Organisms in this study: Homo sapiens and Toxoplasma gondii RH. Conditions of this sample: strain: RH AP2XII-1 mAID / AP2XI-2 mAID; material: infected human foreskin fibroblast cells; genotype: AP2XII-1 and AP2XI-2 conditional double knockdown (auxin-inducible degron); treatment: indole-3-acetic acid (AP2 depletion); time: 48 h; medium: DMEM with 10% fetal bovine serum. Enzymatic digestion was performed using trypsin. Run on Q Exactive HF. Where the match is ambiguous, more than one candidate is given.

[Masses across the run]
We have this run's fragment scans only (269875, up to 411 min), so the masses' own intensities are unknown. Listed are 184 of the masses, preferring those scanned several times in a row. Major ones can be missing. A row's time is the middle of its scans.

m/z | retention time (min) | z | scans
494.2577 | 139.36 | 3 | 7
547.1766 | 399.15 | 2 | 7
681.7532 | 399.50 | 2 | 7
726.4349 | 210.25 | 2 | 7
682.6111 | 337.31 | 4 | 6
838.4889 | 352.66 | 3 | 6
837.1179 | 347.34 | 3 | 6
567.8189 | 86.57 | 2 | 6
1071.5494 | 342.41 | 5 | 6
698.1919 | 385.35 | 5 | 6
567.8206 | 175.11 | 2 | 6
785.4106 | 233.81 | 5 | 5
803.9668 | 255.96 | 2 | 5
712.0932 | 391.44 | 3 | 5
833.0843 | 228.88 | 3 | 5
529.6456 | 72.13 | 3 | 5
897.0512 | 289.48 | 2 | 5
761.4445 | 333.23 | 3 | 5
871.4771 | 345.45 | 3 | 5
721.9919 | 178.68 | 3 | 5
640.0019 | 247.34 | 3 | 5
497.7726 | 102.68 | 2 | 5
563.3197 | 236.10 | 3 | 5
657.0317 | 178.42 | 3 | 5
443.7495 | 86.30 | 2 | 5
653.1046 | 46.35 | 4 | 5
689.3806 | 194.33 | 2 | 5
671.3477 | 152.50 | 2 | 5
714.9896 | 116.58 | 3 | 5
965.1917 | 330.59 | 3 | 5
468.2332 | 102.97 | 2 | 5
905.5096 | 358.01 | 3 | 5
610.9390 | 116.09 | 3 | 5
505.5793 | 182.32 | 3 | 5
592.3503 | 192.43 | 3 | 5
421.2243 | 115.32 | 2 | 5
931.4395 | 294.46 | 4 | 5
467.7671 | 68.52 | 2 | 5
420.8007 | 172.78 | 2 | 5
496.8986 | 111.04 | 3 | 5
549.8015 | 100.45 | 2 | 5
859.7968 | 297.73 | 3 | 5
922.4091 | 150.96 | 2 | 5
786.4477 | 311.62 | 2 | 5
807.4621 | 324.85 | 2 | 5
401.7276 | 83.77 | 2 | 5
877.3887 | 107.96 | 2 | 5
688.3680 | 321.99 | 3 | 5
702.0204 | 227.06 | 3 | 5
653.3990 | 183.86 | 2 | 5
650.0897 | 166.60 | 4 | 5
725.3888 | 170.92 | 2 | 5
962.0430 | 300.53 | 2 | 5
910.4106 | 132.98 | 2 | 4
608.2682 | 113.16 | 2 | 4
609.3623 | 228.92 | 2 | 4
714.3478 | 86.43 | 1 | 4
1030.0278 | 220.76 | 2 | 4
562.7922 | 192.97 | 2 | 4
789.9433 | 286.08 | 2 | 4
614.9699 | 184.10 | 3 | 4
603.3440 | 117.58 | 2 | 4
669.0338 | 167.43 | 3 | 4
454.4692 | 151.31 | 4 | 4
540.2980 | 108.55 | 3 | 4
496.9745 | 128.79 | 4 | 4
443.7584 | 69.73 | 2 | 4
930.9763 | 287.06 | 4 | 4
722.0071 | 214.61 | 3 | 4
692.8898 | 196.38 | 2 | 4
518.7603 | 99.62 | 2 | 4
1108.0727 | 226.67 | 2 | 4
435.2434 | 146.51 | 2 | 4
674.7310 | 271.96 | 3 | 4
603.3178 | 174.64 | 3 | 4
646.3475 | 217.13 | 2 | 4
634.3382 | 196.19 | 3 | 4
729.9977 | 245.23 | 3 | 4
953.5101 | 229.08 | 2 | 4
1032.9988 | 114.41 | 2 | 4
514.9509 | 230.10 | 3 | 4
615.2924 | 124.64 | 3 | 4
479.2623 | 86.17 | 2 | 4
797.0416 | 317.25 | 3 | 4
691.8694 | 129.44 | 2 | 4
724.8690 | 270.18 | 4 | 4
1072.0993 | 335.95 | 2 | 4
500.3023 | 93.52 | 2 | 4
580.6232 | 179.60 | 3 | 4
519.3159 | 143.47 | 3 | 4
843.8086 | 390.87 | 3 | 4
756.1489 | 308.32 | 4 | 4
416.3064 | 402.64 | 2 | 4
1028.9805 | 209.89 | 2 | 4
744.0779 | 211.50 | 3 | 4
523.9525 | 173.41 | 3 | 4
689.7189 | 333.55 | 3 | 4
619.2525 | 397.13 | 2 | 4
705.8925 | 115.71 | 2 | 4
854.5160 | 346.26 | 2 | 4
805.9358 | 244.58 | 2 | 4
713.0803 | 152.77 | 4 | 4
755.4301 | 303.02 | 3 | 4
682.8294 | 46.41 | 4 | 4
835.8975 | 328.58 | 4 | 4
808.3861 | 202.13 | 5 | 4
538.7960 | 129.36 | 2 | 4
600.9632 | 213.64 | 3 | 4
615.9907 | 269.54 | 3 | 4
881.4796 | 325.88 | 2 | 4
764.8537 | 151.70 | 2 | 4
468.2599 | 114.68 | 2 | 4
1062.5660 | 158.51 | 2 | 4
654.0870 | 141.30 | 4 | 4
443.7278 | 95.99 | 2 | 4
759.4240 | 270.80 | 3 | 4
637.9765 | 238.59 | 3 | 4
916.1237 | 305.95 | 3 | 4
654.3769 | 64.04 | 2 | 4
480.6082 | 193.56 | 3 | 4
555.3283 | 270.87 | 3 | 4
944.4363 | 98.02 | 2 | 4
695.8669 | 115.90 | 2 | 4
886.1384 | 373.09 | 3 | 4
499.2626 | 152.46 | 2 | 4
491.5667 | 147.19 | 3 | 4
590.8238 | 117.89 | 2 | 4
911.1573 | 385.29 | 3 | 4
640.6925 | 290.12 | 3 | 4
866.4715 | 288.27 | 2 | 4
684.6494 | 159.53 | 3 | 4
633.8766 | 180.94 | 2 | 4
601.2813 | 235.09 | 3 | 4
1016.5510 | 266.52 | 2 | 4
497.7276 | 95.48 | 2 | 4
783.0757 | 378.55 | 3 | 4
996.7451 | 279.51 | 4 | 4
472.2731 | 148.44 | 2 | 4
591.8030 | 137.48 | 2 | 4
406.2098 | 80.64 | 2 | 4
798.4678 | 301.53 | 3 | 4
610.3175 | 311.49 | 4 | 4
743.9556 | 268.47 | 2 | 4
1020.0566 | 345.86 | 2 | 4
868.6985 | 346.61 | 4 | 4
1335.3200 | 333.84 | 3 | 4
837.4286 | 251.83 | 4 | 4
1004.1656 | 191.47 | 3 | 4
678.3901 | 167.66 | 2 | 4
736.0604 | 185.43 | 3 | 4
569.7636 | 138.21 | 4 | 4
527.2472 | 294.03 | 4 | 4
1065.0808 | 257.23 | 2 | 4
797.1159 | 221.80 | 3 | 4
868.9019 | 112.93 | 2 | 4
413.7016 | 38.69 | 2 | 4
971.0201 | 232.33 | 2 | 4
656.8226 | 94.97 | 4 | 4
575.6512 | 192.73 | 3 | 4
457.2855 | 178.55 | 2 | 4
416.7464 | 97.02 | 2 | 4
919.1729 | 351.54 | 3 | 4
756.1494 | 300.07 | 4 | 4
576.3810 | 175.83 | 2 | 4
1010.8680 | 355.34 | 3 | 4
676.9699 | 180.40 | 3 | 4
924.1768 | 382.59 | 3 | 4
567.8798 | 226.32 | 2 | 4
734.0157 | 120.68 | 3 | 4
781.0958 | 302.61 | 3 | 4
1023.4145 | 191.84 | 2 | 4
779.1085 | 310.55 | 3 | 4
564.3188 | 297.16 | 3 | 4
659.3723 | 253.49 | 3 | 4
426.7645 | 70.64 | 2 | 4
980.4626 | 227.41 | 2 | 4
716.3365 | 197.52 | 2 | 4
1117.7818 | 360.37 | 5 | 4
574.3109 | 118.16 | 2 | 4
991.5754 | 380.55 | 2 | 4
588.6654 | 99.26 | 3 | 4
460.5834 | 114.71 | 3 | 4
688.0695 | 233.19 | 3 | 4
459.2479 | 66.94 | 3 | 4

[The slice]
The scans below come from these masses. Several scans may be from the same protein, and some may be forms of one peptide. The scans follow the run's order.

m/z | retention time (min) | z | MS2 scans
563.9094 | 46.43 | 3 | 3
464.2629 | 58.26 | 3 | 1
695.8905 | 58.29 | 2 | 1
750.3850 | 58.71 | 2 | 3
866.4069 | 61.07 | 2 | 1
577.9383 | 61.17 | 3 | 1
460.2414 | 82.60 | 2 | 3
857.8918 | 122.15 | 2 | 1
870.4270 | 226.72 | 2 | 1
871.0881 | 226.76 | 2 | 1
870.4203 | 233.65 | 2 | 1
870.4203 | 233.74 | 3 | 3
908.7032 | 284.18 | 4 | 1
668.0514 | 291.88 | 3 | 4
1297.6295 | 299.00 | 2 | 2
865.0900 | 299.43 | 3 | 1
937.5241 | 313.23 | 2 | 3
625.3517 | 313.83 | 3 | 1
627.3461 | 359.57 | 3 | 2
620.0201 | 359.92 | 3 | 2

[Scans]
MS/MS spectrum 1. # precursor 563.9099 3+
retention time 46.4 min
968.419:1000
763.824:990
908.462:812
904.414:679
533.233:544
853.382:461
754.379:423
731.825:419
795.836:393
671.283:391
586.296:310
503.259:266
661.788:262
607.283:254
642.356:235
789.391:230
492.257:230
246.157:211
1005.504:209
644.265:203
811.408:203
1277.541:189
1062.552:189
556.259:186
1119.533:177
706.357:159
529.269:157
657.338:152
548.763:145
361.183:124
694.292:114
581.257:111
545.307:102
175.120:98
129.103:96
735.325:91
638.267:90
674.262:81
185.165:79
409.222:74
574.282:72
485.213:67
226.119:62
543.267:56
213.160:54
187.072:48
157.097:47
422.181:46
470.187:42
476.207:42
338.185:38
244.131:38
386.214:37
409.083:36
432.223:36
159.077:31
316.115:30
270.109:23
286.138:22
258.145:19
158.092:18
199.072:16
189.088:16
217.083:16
First choice: VGEEDKDM[Oxidation]VDM[Oxidation]AYR
Confidence: good, 90%
Next best: none
From: Alanine--tRNA ligase (TGVEG_219540, V4Z4M5, Toxoplasma gondii)
Fragment matches: 968.42 (y8-CH4SO+); 763.82 (y13-CH4SO++); 795.84 (y13++); 671.28 (y5+); 607.28 (y5-CH4SO+); 492.26 (y4-CH4SO+); 556.26 (y4+); 706.36 (y6-CH4SO+); 694.29 (y11-NH3++); 175.12 (y1+); 129.10 (a2+); 638.27 (y10++); 409.22 (y3+); 157.10 (b2+); 338.19 (y2+); 286.14 (b3+); 258.15 (a3+); 158.09 (y1-NH3+)

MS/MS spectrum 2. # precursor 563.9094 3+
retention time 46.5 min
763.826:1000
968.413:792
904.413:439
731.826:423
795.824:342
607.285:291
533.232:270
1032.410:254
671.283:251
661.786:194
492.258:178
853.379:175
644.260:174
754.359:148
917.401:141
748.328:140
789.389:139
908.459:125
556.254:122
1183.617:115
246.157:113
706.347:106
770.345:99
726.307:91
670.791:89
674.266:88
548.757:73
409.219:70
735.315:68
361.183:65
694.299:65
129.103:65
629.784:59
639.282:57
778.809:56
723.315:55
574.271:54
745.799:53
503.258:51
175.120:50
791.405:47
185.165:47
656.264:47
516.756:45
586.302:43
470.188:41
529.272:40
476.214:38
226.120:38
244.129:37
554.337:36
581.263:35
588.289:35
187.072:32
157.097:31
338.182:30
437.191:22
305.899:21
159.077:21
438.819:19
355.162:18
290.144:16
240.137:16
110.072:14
The same precursor as scan 1 and at about the same time. Recurring here: scan 1's b2+, y1+, y2+, y3+, y4+, y5+ and y13++.
First choice: VGEEDKDM[Oxidation]VDM[Oxidation]AYR
Confidence: firm, 99%
Next best: none
From: Alanine--tRNA ligase (TGVEG_219540, V4Z4M5, Toxoplasma gondii)
Fragment matches: 763.83 (y13-CH4SO++); 968.41 (y8-CH4SO+); 795.82 (y13++); 607.29 (y5-CH4SO+); 1032.41 (y8+); 671.28 (y5+); 492.26 (y4-CH4SO+); 556.25 (y4+); 706.35 (y6-CH4SO+); 770.35 (y6+); 409.22 (y3+); 129.10 (a2+); 175.12 (y1+); 157.10 (b2+); 338.18 (y2+)

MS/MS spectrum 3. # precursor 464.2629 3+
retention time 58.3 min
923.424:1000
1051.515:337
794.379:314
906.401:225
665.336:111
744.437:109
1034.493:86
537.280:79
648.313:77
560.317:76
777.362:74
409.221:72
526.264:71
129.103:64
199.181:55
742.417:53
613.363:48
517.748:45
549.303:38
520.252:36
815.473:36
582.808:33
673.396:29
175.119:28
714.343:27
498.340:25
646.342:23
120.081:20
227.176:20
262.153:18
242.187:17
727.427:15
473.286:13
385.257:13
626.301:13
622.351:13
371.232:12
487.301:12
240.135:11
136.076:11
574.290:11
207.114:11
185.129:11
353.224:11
First choice: ILLKEEQQFSR
Confidence: firm, 99%
Next best: none
From: Alanine--tRNA ligase (TGVEG_219540, V4Z4M5, Toxoplasma gondii)
Fragment matches: 923.42 (y7+); 1051.52 (y8+); 794.38 (y6+); 906.40 (y7-NH3+); 665.34 (y5+); 1034.49 (y8-NH3+); 537.28 (y4+); 648.31 (y5-NH3+); 777.36 (y6-NH3+); 409.22 (y3+); 526.26 (y8++); 199.18 (a2+); 517.75 (y8-NH3++); 520.25 (y4-NH3+); 582.81 (y9++); 175.12 (y1+); 120.08 (imm F); 227.18 (b2+); 262.15 (y2+); 242.19 (internal LK); 371.23 (internal LKE); 574.29 (y9-NH3++)
Probable co-eluting peptide: IAALSGGIAR (2+), giving 185.13 (b2+); 473.29 (y5+); 560.32 (y6+); 744.44 (y8+); 815.47 (y9+)

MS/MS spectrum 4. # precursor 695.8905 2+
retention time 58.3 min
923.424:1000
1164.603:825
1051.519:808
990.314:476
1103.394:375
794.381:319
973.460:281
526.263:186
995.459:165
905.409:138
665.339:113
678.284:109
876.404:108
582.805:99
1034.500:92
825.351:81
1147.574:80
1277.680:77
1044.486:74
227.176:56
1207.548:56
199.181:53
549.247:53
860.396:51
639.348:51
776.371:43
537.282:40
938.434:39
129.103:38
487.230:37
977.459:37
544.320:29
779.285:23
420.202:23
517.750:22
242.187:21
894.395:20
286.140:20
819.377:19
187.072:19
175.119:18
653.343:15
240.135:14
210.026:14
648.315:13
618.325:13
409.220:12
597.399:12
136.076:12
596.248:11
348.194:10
Same neutral mass as scan 3, at another charge and at about the same time. Recurring here: scan 3's y3+, y4+, y5+, y6+, y7+, y8+, y8++ and y9++.
First choice: ILLKEEQQFSR
Confidence: firm, 99%
Next best: none
From: Alanine--tRNA ligase (TGVEG_219540, V4Z4M5, Toxoplasma gondii)
Fragment matches: 923.42 (y7+); 1164.60 (y9+); 1051.52 (y8+); 794.38 (y6+); 526.26 (y8++); 905.41 (y7-H2O+); 665.34 (y5+); 582.81 (y9++); 1034.50 (y8-NH3+); 1147.57 (y9-NH3+); 1277.68 (y10+); 227.18 (b2+); 199.18 (a2+); 639.35 (y10++); 776.37 (y6-H2O+); 537.28 (y4+); 517.75 (y8-NH3++); 242.19 (internal LK); 175.12 (y1+); 648.32 (y5-NH3+); 409.22 (y3+); 597.40 (b5+)

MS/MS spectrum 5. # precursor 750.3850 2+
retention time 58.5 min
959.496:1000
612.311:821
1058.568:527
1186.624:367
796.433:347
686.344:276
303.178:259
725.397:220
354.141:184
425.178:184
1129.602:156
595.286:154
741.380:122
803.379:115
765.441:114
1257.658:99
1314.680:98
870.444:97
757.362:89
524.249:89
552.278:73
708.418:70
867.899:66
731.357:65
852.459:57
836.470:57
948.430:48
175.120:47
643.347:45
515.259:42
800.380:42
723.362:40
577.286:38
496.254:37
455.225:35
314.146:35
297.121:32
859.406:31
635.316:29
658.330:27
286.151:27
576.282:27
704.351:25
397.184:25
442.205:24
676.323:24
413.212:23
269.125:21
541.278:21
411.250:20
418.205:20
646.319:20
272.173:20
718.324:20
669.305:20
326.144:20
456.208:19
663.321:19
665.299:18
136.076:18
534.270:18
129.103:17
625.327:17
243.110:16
First choice: QGGAGAVYALPPDQR
Confidence: firm, 99%
Next best: none
From: Alanine--tRNA ligase (TGVEG_219540, V4Z4M5, Toxoplasma gondii)
Fragment matches: 959.50 (y8+); 612.31 (y5+); 1058.57 (y9+); 1186.62 (y11+); 796.43 (y7+); 303.18 (y2+); 725.40 (y6+); 354.14 (b5-NH3+); 425.18 (b6-NH3+); 1129.60 (y10+); 595.29 (y5-NH3+); 741.38 (precursor-H2O++); 1257.66 (y12+); 1314.68 (y13+); 870.44 (b10-H2O+); 757.36 (b9-H2O+); 524.25 (b7-NH3+); 175.12 (y1+); 515.26 (y4+); 314.15 (b4+); 297.12 (b4-NH3+); 286.15 (y2-NH3+); 442.21 (b6+); 541.28 (b7+); 418.21 (y3+); 136.08 (imm Y); 243.11 (b3+)

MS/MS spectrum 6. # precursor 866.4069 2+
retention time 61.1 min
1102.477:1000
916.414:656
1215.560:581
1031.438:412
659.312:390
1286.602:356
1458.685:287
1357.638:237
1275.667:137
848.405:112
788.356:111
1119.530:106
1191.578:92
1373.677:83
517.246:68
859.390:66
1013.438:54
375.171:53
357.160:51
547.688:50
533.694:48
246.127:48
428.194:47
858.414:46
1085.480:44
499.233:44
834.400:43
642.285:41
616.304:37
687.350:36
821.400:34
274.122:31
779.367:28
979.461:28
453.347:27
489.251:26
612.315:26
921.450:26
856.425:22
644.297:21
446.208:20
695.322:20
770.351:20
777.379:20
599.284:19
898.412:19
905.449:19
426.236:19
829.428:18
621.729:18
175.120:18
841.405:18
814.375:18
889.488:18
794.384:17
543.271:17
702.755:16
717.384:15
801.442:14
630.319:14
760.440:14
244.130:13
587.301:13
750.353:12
First choice: C[Carbamidomethyl]LTAAIADGAEPSNEGR
Confidence: firm, 99%
Next best: none
From: Alanine--tRNA ligase (TGVEG_219540, V4Z4M5, Toxoplasma gondii)
Fragment matches: 1102.48 (y11+); 916.41 (y9+); 1215.56 (y12+); 1031.44 (y10+); 659.31 (y6+); 1286.60 (y13+); 1458.69 (y15+); 1357.64 (y14+); 788.36 (y7+); 517.25 (b5+); 859.39 (y8+); 1013.44 (y10-H2O+); 375.17 (b3+); 357.16 (b3-H2O+); 246.13 (a2+); 428.19 (b4-H2O+); 499.23 (b5-H2O+); 642.29 (y6-NH3+); 274.12 (b2+); 489.25 (a5+); 612.32 (b6-H2O+); 446.21 (b4+); 770.35 (y7-H2O+); 777.38 (y16-H2O++); 599.28 (y12-H2O++); 175.12 (y1+); 244.13 (internal TAA)

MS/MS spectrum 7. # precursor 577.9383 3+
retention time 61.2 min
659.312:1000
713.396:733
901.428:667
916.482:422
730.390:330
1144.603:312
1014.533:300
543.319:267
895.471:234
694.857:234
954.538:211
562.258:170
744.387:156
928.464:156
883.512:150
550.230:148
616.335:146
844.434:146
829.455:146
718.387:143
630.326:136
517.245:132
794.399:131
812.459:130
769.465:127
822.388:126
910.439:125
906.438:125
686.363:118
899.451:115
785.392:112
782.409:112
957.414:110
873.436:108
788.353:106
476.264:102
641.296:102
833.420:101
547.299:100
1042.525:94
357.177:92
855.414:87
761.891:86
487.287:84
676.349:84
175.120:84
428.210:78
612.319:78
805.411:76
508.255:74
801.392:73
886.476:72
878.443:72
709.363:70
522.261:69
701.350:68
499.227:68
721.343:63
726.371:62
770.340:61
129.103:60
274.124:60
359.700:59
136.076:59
The same neutral mass as scan 6, in a different charge state and at about the same time. Recurring here: scan 6's b2+, b5+, y1+, y6+ and y7+.
First choice: C[Carbamidomethyl]LTAAIADGAEPSNEGR
Confidence: good, 90%
Next best: none
From: Alanine--tRNA ligase (TGVEG_219540, V4Z4M5, Toxoplasma gondii)
Fragment matches: 659.31 (y6+); 562.26 (y5+); 630.33 (b6+); 517.25 (b5+); 788.35 (y7+); 641.30 (y6-H2O+); 357.18 (internal IADG); 855.41 (b9-H2O+); 175.12 (y1+); 612.32 (b6-H2O+); 499.23 (b5-H2O+); 770.34 (y7-H2O+); 274.12 (b2+)

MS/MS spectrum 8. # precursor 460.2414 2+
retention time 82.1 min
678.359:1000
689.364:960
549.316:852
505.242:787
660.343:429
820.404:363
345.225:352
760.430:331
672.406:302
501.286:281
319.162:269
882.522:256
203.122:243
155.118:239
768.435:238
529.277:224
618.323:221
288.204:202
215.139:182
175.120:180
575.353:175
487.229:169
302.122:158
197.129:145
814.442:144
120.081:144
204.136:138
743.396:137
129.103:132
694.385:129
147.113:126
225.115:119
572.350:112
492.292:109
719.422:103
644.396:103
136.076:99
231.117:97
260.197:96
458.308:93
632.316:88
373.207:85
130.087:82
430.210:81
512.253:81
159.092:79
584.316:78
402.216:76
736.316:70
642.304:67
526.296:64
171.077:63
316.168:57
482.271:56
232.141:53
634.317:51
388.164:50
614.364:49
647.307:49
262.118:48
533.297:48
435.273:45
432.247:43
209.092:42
First choice: VMAIWDGK
Confidence: firm, 99%
Next best: none
From: Alanine--tRNA ligase (TGVEG_219540, V4Z4M5, Toxoplasma gondii)
Fragment matches: 689.36 (y6+); 505.24 (y4+); 820.40 (y7+); 319.16 (y3+); 203.12 (a2+); 618.32 (y5+); 487.23 (y4-H2O+); 204.14 (y2+); 129.10 (y1-H2O+); 147.11 (y1+); 231.12 (b2+); 130.09 (y1-NH3+); 159.09 (imm W); 316.17 (internal MAI)

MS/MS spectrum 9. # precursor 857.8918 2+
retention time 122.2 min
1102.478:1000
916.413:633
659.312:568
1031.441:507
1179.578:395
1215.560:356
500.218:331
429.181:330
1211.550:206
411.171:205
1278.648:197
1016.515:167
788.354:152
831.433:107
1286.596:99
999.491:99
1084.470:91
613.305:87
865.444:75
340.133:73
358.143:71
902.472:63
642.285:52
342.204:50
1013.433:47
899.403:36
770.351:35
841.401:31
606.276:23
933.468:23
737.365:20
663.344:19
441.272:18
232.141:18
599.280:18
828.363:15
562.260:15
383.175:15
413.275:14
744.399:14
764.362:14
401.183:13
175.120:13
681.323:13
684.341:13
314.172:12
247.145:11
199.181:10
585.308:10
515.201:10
Relative to scan 7, the neutral mass is about 17.02 Da lighter. The peaks in common include scan 7's y1+, y5+, y6+ and y7+. Moved by the same mass: that scan's b5+ to 500.22, b6+ to 613.31.
First choice: C[Pyro-carbamidomethyl]LTAAIADGAEPSNEGR
Confidence: fair, 70%
Next best: none
From: Alanine--tRNA ligase (TGVEG_219540, V4Z4M5, Toxoplasma gondii), if the peptide is right
Fragment matches: 1102.48 (y11+); 916.41 (y9+); 659.31 (y6+); 1031.44 (y10+); 1215.56 (y12+); 500.22 (b5+); 429.18 (b4+); 411.17 (b4-H2O+); 788.35 (y7+); 1286.60 (y13+); 1084.47 (y11-H2O+); 613.31 (b6+); 340.13 (b3-H2O+); 358.14 (b3+); 642.29 (y6-NH3+); 1013.43 (y10-H2O+); 770.35 (y7-H2O+); 232.14 (y2+); 599.28 (y12-H2O++); 562.26 (y5+); 401.18 (a4+); 175.12 (y1+); 684.34 (b7+); 585.31 (a6+)

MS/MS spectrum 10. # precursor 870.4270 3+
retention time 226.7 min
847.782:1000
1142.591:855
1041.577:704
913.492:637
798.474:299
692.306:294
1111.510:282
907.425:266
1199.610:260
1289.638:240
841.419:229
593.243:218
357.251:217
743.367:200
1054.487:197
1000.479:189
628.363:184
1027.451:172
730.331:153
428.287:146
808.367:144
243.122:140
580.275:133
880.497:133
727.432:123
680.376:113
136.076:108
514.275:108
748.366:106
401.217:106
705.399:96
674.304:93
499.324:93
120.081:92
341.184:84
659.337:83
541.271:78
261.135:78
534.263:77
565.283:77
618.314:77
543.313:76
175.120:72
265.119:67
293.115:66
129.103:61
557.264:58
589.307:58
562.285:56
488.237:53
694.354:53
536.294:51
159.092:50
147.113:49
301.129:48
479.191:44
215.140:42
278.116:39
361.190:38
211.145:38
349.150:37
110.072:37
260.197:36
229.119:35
First choice: YEWNVMNQAALM[Oxidation]TQDAVEAAPIK
Confidence: good, 85%
Next best: none
From: Alanine--tRNA ligase (TGVEG_219540, V4Z4M5, Toxoplasma gondii)
Fragment matches: 1142.59 (y11+); 1041.58 (y10+); 913.49 (y9+); 798.47 (y8+); 692.31 (b5+); 1289.64 (y12+); 593.24 (b4+); 357.25 (y3+); 1000.48 (y19-NH3++); 628.36 (y6+); 428.29 (y4+); 727.43 (y7+); 136.08 (imm Y); 674.30 (b5-H2O+); 499.32 (y5+); 265.12 (a2+); 293.12 (b2+); 129.10 (y1-H2O+); 159.09 (imm W); 147.11 (y1+); 301.13 (internal WN); 479.19 (b3+); 211.15 (internal PI); 260.20 (y2+); 229.12 (internal VE)

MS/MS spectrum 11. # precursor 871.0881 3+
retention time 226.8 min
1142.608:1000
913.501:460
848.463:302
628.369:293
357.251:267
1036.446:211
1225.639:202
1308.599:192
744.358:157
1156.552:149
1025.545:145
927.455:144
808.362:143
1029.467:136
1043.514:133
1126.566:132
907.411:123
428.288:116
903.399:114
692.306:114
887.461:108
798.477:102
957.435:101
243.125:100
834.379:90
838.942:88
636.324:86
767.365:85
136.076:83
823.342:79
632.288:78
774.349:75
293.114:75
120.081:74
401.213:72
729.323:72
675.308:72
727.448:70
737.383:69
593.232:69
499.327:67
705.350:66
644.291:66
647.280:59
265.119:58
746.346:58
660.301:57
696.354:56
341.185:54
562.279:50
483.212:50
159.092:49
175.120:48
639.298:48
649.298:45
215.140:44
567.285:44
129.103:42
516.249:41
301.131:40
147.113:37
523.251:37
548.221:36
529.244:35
First choice: YEWNVMNQAALM[Oxidation]TQDAVEAAPIK selected as M+2
Confidence: good, 85%
Next best: YEWNVM[Oxidation]NQAALMTQDAVEAAPIK selected as M+2, speculative, 5%
Positional isomers that this scan does not fully resolve.
From: Alanine--tRNA ligase (TGVEG_219540, V4Z4M5, Toxoplasma gondii)
Fragment matches under the best match: 1142.61 (y11+); 913.50 (y9+); 628.37 (y6+); 357.25 (y3+); 1225.64 (y12-CH4SO+); 428.29 (y4+); 692.31 (b5+); 798.48 (y8+); 636.32 (y12-H2O++); 136.08 (imm Y); 823.34 (b6+); 293.11 (b2+); 737.38 (y14++); 593.23 (b4+); 499.33 (y5+); 265.12 (a2+); 159.09 (imm W); 129.10 (y1-H2O+); 301.13 (internal WN); 147.11 (y1+); 529.24 (internal EWNV)

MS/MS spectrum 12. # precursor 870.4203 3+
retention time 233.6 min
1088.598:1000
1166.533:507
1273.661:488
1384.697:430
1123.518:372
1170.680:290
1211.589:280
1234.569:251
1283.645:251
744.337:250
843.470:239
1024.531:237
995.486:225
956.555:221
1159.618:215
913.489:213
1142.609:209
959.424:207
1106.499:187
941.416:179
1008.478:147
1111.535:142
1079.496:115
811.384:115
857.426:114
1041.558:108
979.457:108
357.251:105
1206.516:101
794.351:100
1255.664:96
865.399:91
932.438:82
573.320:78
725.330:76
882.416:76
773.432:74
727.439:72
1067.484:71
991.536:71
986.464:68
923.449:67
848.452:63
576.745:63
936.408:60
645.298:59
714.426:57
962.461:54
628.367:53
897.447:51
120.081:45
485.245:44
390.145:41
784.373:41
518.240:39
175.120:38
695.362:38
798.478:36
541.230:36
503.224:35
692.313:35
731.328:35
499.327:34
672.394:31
The same precursor as scan 10, but 7 min later. A modification may sit on another residue here, which would move the fragments between the two sites. Recurring here: scan 10's y3+, y5+, y6+, y7+, y8+, y9+, y10+ and y11+.
First choice: YEWNVM[Oxidation]NQAALMTQDAVEAAPIK
Confidence: good, 90%
Next best: none
From: Alanine--tRNA ligase (TGVEG_219540, V4Z4M5, Toxoplasma gondii)
Fragment matches: 1273.66 (y12+); 1024.53 (y10-NH3+); 913.49 (y9+); 1142.61 (y11+); 1041.56 (y10+); 357.25 (y3+); 1206.52 (b10-NH3+); 1255.66 (y12-H2O+); 727.44 (y7+); 628.37 (y6+); 798.48 (y8+); 692.31 (b5+); 499.33 (y5+)

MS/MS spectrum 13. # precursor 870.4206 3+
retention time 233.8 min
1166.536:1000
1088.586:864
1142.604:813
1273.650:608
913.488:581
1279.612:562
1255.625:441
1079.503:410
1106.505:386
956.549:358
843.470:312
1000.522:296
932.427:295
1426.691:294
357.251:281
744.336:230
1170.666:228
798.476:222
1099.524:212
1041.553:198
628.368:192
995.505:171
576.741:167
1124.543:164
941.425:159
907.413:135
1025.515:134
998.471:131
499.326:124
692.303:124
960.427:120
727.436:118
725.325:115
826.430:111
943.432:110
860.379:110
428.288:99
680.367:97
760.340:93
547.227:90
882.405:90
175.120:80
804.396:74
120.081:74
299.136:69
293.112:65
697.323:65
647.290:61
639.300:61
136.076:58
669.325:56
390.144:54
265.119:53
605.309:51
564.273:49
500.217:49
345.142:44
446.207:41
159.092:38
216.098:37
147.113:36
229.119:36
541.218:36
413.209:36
The same precursor as scan 12 and at about the same time. Recurring here: scan 12's y3+, y5+, y6+, y7+, y8+, y10+, y11+ and y12+.
First choice: YEWNVM[Oxidation]NQAALMTQDAVEAAPIK
Confidence: firm, 99%
Next best: none
From: Alanine--tRNA ligase (TGVEG_219540, V4Z4M5, Toxoplasma gondii)
Fragment matches: 1142.60 (y11+); 1273.65 (y12+); 1255.63 (y12-H2O+); 357.25 (y3+); 798.48 (y8+); 1041.55 (y10+); 628.37 (y6+); 499.33 (y5+); 692.30 (b5+); 727.44 (y7+); 428.29 (y4+); 293.11 (b2+); 136.08 (imm Y); 390.14 (internal M[Oxidation]NQ); 265.12 (a2+); 345.14 (internal TQD); 159.09 (imm W); 147.11 (y1+)

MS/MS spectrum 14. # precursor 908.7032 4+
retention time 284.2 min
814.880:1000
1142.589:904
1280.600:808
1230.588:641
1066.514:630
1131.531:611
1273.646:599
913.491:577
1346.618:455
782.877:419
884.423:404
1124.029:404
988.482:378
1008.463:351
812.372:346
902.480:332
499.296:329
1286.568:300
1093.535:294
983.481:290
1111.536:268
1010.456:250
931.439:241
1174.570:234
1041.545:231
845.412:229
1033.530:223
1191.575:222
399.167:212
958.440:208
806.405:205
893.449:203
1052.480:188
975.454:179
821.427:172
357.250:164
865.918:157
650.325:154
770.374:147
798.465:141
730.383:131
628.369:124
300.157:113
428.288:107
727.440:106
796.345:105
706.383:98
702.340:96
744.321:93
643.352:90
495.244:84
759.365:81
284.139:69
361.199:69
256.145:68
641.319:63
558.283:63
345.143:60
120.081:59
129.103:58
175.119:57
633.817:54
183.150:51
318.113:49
Against scan 10, this peptide measures about 1022.52 Da heavier. Recurring here: scan 10's y3+, y4+, y6+, y7+, y8+, y9+ and y11+.
First choice: KVPPTDDSAKYEWNVMNQAALMTQDAVEAAPIK
Confidence: good, 90%
Next best: none
From: Alanine--tRNA ligase (TGVEG_219540, V4Z4M5, Toxoplasma gondii)
Fragment matches: 1142.59 (y11+); 1273.65 (y12+); 913.49 (y9+); 988.48 (b17++); 931.44 (b16++); 1041.55 (y10+); 893.45 (b9-H2O+); 1052.48 (b18++); 357.25 (y3+); 865.92 (b15++); 798.47 (y8+); 628.37 (y6+); 428.29 (y4+); 727.44 (y7+); 759.37 (b13++); 129.10 (y1-H2O+)

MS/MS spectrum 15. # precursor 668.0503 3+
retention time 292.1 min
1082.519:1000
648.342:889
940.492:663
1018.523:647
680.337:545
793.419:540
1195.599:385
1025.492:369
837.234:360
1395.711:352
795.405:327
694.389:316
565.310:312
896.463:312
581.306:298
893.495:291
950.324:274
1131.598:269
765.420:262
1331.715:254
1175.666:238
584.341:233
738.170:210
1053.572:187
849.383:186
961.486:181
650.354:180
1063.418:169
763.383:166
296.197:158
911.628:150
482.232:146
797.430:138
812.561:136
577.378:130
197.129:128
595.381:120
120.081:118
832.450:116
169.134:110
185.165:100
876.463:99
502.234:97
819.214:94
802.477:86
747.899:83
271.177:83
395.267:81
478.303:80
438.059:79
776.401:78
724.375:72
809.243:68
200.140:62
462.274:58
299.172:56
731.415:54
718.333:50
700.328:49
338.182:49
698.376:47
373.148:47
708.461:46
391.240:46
First choice: LVPVVVSLLGETFPEM[Oxidation]KK
Confidence: firm, 99%
Next best: none
From: Alanine--tRNA ligase (TGVEG_219540, V4Z4M5, Toxoplasma gondii)
Fragment matches: 1082.52 (y9+); 648.34 (y5+); 1018.52 (y9-CH4SO+); 1195.60 (y10+); 1025.49 (y8+); 1395.71 (y12+); 795.41 (y6+); 896.46 (y7+); 1131.60 (y10-CH4SO+); 1331.72 (y12-CH4SO+); 584.34 (y5-CH4SO+); 296.20 (internal VPV); 797.43 (y14++); 595.38 (internal PVVVSL); 120.08 (imm F); 832.45 (y7-CH4SO+); 185.17 (a2+); 502.23 (internal PEM[Oxidation]K); 747.90 (y13++); 395.27 (internal VPVV); 698.38 (y12++)

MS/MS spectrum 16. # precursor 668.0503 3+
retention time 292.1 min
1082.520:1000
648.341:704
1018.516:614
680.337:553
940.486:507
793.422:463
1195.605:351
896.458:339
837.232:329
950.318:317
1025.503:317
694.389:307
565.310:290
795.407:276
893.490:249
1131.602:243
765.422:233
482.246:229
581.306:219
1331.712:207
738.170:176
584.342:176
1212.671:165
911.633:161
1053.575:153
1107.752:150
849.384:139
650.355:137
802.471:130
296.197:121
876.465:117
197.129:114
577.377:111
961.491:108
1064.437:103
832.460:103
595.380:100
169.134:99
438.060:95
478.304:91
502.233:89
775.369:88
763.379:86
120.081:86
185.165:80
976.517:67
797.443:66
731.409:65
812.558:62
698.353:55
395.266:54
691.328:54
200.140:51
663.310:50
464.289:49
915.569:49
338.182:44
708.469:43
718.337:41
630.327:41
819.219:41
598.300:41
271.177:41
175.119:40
Same precursor as scan 15 and at about the same time. The peaks in common include scan 15's y5+, y6+, y7+, y8+, y9+, y10+ and y14++.
First choice: LVPVVVSLLGETFPEM[Oxidation]KK
Confidence: good, 90%
Next best: none
From: Alanine--tRNA ligase (TGVEG_219540, V4Z4M5, Toxoplasma gondii)
Fragment matches: 1082.52 (y9+); 648.34 (y5+); 1018.52 (y9-CH4SO+); 1195.61 (y10+); 896.46 (y7+); 1025.50 (y8+); 795.41 (y6+); 1131.60 (y10-CH4SO+); 584.34 (y5-CH4SO+); 296.20 (internal VPV); 832.46 (y7-CH4SO+); 595.38 (internal PVVVSL); 502.23 (internal PEM[Oxidation]K); 120.08 (imm F); 185.17 (a2+); 797.44 (y14++); 731.41 (y6-CH4SO+); 698.35 (y12++); 395.27 (internal VPVV); 630.33 (y5-H2O+); 598.30 (y10++)

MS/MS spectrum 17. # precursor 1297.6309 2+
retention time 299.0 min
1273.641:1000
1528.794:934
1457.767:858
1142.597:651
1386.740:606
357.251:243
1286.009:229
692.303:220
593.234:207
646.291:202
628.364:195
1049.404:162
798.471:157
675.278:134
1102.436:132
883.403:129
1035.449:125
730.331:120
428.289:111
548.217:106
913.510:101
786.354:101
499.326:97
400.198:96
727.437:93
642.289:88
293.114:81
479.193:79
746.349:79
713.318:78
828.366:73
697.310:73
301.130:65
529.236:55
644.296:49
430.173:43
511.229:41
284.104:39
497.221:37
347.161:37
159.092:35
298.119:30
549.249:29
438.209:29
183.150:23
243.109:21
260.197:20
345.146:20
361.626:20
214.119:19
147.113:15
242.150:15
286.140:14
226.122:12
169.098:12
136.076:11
First choice: YEWNVMNQAALMTQDAVEAAPIK selected as M+1
Confidence: good, 95%
Next best: none
From: Alanine--tRNA ligase (TGVEG_219540, V4Z4M5, Toxoplasma gondii)
Fragment matches: 1273.64 (y12+); 1528.79 (y15+); 1457.77 (y14+); 1142.60 (y11+); 1386.74 (y13+); 357.25 (y3+); 692.30 (b5+); 593.23 (b4+); 628.36 (y6+); 798.47 (y8+); 675.28 (b5-NH3+); 428.29 (y4+); 913.51 (y9+); 499.33 (y5+); 400.20 (internal WNV); 727.44 (y7+); 293.11 (b2+); 479.19 (b3+); 301.13 (internal WN); 430.17 (internal EWN); 159.09 (imm W); 243.11 (internal NQ); 260.20 (y2+); 214.12 (internal NV); 147.11 (y1+); 286.14 (internal DAV); 169.10 (internal AP); 136.08 (imm Y)

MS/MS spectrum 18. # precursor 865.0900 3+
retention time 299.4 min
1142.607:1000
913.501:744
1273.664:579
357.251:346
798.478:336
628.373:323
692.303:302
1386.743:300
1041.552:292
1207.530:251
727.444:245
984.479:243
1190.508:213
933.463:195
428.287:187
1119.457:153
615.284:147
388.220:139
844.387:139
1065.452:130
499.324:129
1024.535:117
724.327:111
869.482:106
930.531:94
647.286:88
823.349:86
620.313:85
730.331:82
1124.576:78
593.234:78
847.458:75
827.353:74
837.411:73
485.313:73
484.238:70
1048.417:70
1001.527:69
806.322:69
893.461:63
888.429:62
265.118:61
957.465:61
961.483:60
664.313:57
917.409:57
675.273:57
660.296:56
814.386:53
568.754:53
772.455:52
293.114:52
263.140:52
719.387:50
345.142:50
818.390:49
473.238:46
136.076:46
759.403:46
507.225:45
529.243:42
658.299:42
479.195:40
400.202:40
Against scan 12, this peptide measures about 15.99 Da lighter. The peaks in common include that scan's y5+, y6+, y7+, y8+, y9+, y10+, y11+ and y12+.
First choice: YEWNVMNQAALMTQDAVEAAPIK
Confidence: firm, 99%
Next best: none
From: Alanine--tRNA ligase (TGVEG_219540, V4Z4M5, Toxoplasma gondii)
Fragment matches: 1142.61 (y11+); 913.50 (y9+); 1273.66 (y12+); 357.25 (y3+); 798.48 (y8+); 628.37 (y6+); 692.30 (b5+); 1386.74 (y13+); 1041.55 (y10+); 1207.53 (b10+); 727.44 (y7+); 1190.51 (b10-NH3+); 428.29 (y4+); 1119.46 (b9-NH3+); 1065.45 (b8+); 499.32 (y5+); 1024.54 (y10-NH3+); 823.35 (b6+); 1124.58 (y11-H2O+); 593.23 (b4+); 1048.42 (b8-NH3+); 806.32 (b6-NH3+); 265.12 (a2+); 664.31 (a5+); 675.27 (b5-NH3+); 293.11 (b2+); 345.14 (internal TQD); 136.08 (imm Y); 529.24 (internal EWNV); 479.20 (b3+); 400.20 (internal WNV)

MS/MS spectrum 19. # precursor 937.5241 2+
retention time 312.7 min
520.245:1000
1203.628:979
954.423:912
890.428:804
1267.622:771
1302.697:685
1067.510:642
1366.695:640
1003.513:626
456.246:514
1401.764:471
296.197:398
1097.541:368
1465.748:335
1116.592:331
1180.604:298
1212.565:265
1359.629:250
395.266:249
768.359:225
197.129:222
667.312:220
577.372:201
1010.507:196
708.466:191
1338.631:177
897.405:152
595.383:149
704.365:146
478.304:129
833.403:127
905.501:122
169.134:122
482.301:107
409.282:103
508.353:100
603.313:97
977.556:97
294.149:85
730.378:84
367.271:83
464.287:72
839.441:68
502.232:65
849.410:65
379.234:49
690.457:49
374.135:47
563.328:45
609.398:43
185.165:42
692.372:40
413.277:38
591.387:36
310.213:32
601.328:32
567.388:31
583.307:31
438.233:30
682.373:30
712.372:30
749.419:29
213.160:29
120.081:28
Compared with scan 15, this peptide measures about 128.10 Da lighter. Shifted by that mass: scan 15's y5+ to 520.25 (y4+ here), y6+ to 667.31 (y5+ here), y7+ to 768.36 (y6+ here), y8+ to 897.41 (y7+ here), y9+ to 954.42 (y8+ here).
First choice: LVPVVVSLLGETFPEM[Oxidation]K
Confidence: firm, 99%
Next best: none
From: Alanine--tRNA ligase (TGVEG_219540, V4Z4M5, Toxoplasma gondii)
Fragment matches: 520.25 (y4+); 1203.63 (y11-CH4SO+); 954.42 (y8+); 890.43 (y8-CH4SO+); 1267.62 (y11+); 1302.70 (y12-CH4SO+); 1067.51 (y9+); 1366.70 (y12+); 1003.51 (y9-CH4SO+); 456.25 (y4-CH4SO+); 1401.76 (y13-CH4SO+); 296.20 (internal VPV); 1116.59 (y10-CH4SO+); 1180.60 (y10+); 395.27 (internal VPVV); 768.36 (y6+); 667.31 (y5+); 897.41 (y7+); 595.38 (internal PVVVSL); 704.37 (y6-CH4SO+); 833.40 (y7-CH4SO+); 482.30 (internal PVVVS); 409.28 (b4+); 508.35 (b5+); 603.31 (y5-CH4SO+); 294.15 (y2+); 502.23 (y4-H2O+); 185.17 (a2+); 413.28 (internal VSLL); 310.21 (b3+); 213.16 (b2+); 120.08 (imm F)

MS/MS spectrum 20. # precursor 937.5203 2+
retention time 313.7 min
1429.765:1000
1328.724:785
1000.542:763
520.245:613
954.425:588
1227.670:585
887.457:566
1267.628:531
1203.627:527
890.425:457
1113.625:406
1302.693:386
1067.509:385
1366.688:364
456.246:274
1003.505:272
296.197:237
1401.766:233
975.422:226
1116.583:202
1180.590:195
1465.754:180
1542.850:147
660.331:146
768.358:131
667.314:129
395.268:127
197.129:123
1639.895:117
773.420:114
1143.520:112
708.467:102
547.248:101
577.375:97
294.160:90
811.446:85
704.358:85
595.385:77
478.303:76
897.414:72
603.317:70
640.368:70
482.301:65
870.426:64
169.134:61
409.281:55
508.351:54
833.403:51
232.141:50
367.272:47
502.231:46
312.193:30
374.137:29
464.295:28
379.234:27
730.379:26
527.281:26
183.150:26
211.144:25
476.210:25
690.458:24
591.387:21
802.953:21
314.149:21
Same precursor as scan 19. Shared peaks include scan 19's y5+, y6+, y7+, y8+, y9+, y10+, y11+ and y12+.
First choice: LVPVVVSLLGETFPEM[Oxidation]K
Confidence: firm, 99%
Next best: none
From: Alanine--tRNA ligase (TGVEG_219540, V4Z4M5, Toxoplasma gondii)
Fragment matches: 520.25 (y4+); 954.43 (y8+); 1267.63 (y11+); 1203.63 (y11-CH4SO+); 890.43 (y8-CH4SO+); 1302.69 (y12-CH4SO+); 1067.51 (y9+); 1366.69 (y12+); 456.25 (y4-CH4SO+); 1003.51 (y9-CH4SO+); 296.20 (internal VPV); 1401.77 (y13-CH4SO+); 1180.59 (y10+); 1465.75 (y13+); 768.36 (y6+); 667.31 (y5+); 395.27 (internal VPVV); 704.36 (y6-CH4SO+); 595.39 (internal PVVVSL); 897.41 (y7+); 603.32 (y5-CH4SO+); 482.30 (internal PVVVS); 409.28 (b4+); 508.35 (b5+); 833.40 (y7-CH4SO+); 502.23 (y4-H2O+); 374.14 (internal PEM[Oxidation])

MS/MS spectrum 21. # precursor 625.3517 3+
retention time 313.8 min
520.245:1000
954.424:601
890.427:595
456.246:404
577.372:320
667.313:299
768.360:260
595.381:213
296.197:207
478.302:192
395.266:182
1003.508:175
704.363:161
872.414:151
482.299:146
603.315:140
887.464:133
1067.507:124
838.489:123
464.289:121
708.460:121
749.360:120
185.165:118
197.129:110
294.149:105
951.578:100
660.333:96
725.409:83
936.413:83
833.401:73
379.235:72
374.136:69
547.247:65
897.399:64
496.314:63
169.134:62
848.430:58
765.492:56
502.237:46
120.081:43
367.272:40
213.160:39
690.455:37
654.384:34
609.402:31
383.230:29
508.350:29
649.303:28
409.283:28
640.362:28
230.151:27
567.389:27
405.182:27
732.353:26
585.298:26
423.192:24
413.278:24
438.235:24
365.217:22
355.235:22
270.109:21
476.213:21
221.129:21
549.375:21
Same neutral mass as scan 19, at another charge. The peaks in common include that scan's b5+, y2+, y4+, y5+, y6+, y7+, y8+ and y9+.
First choice: LVPVVVSLLGETFPEM[Oxidation]K
Confidence: good, 95%
Next best: none
From: Alanine--tRNA ligase (TGVEG_219540, V4Z4M5, Toxoplasma gondii)
Fragment matches: 520.25 (y4+); 954.42 (y8+); 890.43 (y8-CH4SO+); 456.25 (y4-CH4SO+); 667.31 (y5+); 768.36 (y6+); 595.38 (internal PVVVSL); 296.20 (internal VPV); 395.27 (internal VPVV); 1003.51 (y9-CH4SO+); 704.36 (y6-CH4SO+); 482.30 (internal PVVVS); 603.32 (y5-CH4SO+); 1067.51 (y9+); 185.17 (a2+); 294.15 (y2+); 936.41 (y8-H2O+); 833.40 (y7-CH4SO+); 374.14 (internal PEM[Oxidation]); 897.40 (y7+); 502.24 (y4-H2O+); 120.08 (imm F); 213.16 (b2+); 508.35 (b5+); 649.30 (y5-H2O+); 409.28 (b4+); 230.15 (y2-CH4SO+); 405.18 (y3-H2O+); 423.19 (y3+); 413.28 (internal VSLL)

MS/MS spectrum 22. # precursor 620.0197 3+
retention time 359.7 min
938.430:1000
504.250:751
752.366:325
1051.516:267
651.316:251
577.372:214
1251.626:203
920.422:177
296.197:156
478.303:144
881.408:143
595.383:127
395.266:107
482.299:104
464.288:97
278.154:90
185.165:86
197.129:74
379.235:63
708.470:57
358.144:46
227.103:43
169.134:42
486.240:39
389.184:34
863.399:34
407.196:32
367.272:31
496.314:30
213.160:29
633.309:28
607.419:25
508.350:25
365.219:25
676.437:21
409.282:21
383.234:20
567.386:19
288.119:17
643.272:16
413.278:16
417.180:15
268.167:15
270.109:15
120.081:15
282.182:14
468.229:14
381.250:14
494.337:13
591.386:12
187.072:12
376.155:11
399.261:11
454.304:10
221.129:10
Compared with scan 20, the neutral mass is about 15.99 Da lighter. The peaks in common include scan 20's b4+ and b5+. Moved by the same mass: scan 20's y4+ to 504.25, y5+ to 651.32, y6+ to 752.37, y7+ to 881.41, y8+ to 938.43.
First choice: LVPVVVSLLGETFPEMK
Confidence: firm, 99%
Next best: none
From: Alanine--tRNA ligase (TGVEG_219540, V4Z4M5, Toxoplasma gondii)
Fragment matches: 938.43 (y8+); 504.25 (y4+); 752.37 (y6+); 1051.52 (y9+); 651.32 (y5+); 1251.63 (y11+); 920.42 (y8-H2O+); 296.20 (internal VPV); 881.41 (y7+); 595.38 (internal PVVVSL); 395.27 (internal VPVV); 482.30 (internal PVVVS); 278.15 (y2+); 185.17 (a2+); 197.13 (internal VP); 358.14 (internal PEM); 227.10 (internal PE); 169.13 (internal VP-CO); 486.24 (y4-H2O+); 389.18 (y3-H2O+); 863.40 (y7-H2O+); 407.20 (y3+); 213.16 (b2+); 633.31 (y5-H2O+); 607.42 (b6+); 508.35 (b5+); 676.44 (b7-H2O+); 409.28 (b4+); 288.12 (internal GET); 413.28 (internal VSLL); 270.11 (internal GET-H2O); 120.08 (imm F); 187.07 (internal GE); 399.26 (internal VVSL)

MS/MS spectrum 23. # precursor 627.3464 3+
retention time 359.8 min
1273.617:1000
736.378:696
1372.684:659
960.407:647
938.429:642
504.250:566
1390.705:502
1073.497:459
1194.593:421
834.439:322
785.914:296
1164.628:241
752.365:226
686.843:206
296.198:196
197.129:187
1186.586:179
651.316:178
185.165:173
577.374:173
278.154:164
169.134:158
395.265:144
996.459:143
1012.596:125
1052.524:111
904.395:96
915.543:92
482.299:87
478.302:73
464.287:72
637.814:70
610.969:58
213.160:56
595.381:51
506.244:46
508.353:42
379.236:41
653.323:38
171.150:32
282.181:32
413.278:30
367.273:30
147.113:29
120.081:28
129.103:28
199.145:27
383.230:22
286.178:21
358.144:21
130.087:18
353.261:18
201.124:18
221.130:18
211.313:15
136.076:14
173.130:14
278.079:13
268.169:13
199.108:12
Compared with scan 22, this peptide measures about 21.98 Da heavier. Recurring here: that scan's b2+, b5+, y2+, y4+, y5+ and y6+. Moved by the same mass: scan 22's y8+ to 960.41, y9+ to 1073.50, y11+ to 1273.62.
First choice: LVPVVVSLLGETFPEMK, carrying a sodium ion in place of a proton (+21.982 Da) at an undetermined site
Confidence: good, 90%
Next best: none
From: Alanine--tRNA ligase (TGVEG_219540, V4Z4M5, Toxoplasma gondii)
Fragment matches: 1273.62 (y11+); 736.38 (y13++); 1372.68 (y12+); 960.41 (y8+); 504.25 (y4+); 1073.50 (y9+); 834.44 (y15++); 785.91 (y14++); 752.37 (y6+); 686.84 (y12++); 296.20 (internal VPV); 197.13 (internal VP); 1186.59 (y10+); 651.32 (y5+); 185.17 (a2+); 278.15 (y2+); 169.13 (internal VP-CO); 395.27 (internal VPVV); 482.30 (internal PVVVS); 213.16 (b2+); 595.38 (internal PVVVSL); 508.35 (b5+); 171.15 (internal VV-CO); 413.28 (internal VSLL); 147.11 (y1+); 120.08 (imm F); 129.10 (y1-H2O+); 199.15 (internal VV); 286.18 (internal VVS); 358.14 (internal PEM); 130.09 (y1-NH3+); 201.12 (internal SL); 173.13 (internal SL-CO); 268.17 (internal VVS-H2O)

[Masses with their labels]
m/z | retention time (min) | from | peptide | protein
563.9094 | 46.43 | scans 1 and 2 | VGEEDKDM[Oxidation]VDM[Oxidation]AYR | Alanine--tRNA ligase (V4Z4M5)
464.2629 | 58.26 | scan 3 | ILLKEEQQFSR | Alanine--tRNA ligase (V4Z4M5)
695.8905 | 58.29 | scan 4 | ILLKEEQQFSR | Alanine--tRNA ligase (V4Z4M5)
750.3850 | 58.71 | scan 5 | QGGAGAVYALPPDQR | Alanine--tRNA ligase (V4Z4M5)
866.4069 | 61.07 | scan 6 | C[Carbamidomethyl]LTAAIADGAEPSNEGR | Alanine--tRNA ligase (V4Z4M5)
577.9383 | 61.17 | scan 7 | C[Carbamidomethyl]LTAAIADGAEPSNEGR | Alanine--tRNA ligase (V4Z4M5)
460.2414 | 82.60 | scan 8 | VMAIWDGK | Alanine--tRNA ligase (V4Z4M5)
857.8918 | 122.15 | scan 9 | C[Pyro-carbamidomethyl]LTAAIADGAEPSNEGR (uncertain) | Alanine--tRNA ligase (V4Z4M5), if the peptide is right
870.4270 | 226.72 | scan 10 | YEWNVMNQAALM[Oxidation]TQDAVEAAPIK | Alanine--tRNA ligase (V4Z4M5)
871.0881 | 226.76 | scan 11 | YEWNVMNQAALM[Oxidation]TQDAVEAAPIK selected as M+2 (site uncertain) | Alanine--tRNA ligase (V4Z4M5)
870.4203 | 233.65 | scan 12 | YEWNVM[Oxidation]NQAALMTQDAVEAAPIK | Alanine--tRNA ligase (V4Z4M5)
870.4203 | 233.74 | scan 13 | YEWNVM[Oxidation]NQAALMTQDAVEAAPIK | Alanine--tRNA ligase (V4Z4M5)
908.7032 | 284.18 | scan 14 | KVPPTDDSAKYEWNVMNQAALMTQDAVEAAPIK | Alanine--tRNA ligase (V4Z4M5)
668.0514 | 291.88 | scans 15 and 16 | LVPVVVSLLGETFPEM[Oxidation]KK | Alanine--tRNA ligase (V4Z4M5)
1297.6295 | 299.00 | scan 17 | YEWNVMNQAALMTQDAVEAAPIK selected as M+1 | Alanine--tRNA ligase (V4Z4M5)
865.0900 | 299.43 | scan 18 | YEWNVMNQAALMTQDAVEAAPIK | Alanine--tRNA ligase (V4Z4M5)
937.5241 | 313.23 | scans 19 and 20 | LVPVVVSLLGETFPEM[Oxidation]K | Alanine--tRNA ligase (V4Z4M5)
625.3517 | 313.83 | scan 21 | LVPVVVSLLGETFPEM[Oxidation]K | Alanine--tRNA ligase (V4Z4M5)
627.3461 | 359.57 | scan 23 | LVPVVVSLLGETFPEMK plus a sodium ion in place of a proton (+21.982 Da), site not determined | Alanine--tRNA ligase (V4Z4M5)
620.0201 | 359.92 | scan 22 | LVPVVVSLLGETFPEMK | Alanine--tRNA ligase (V4Z4M5)

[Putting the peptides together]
- Scans 1, 2, 3, 4, 5, 6, 7, 8, 10, 11, 12, 13, 14, 15, 16, 17, 18, 19, 20, 21, 22 and 23: 9 peptides of Alanine--tRNA ligase (TGVEG_219540, V4Z4M5, Toxoplasma gondii). These scans cover residues 546-559, 567-583, 612-629, 637-647, 724-738, 746-778 and 781-788 of its 1280 residues. Scan 9 may belong here too.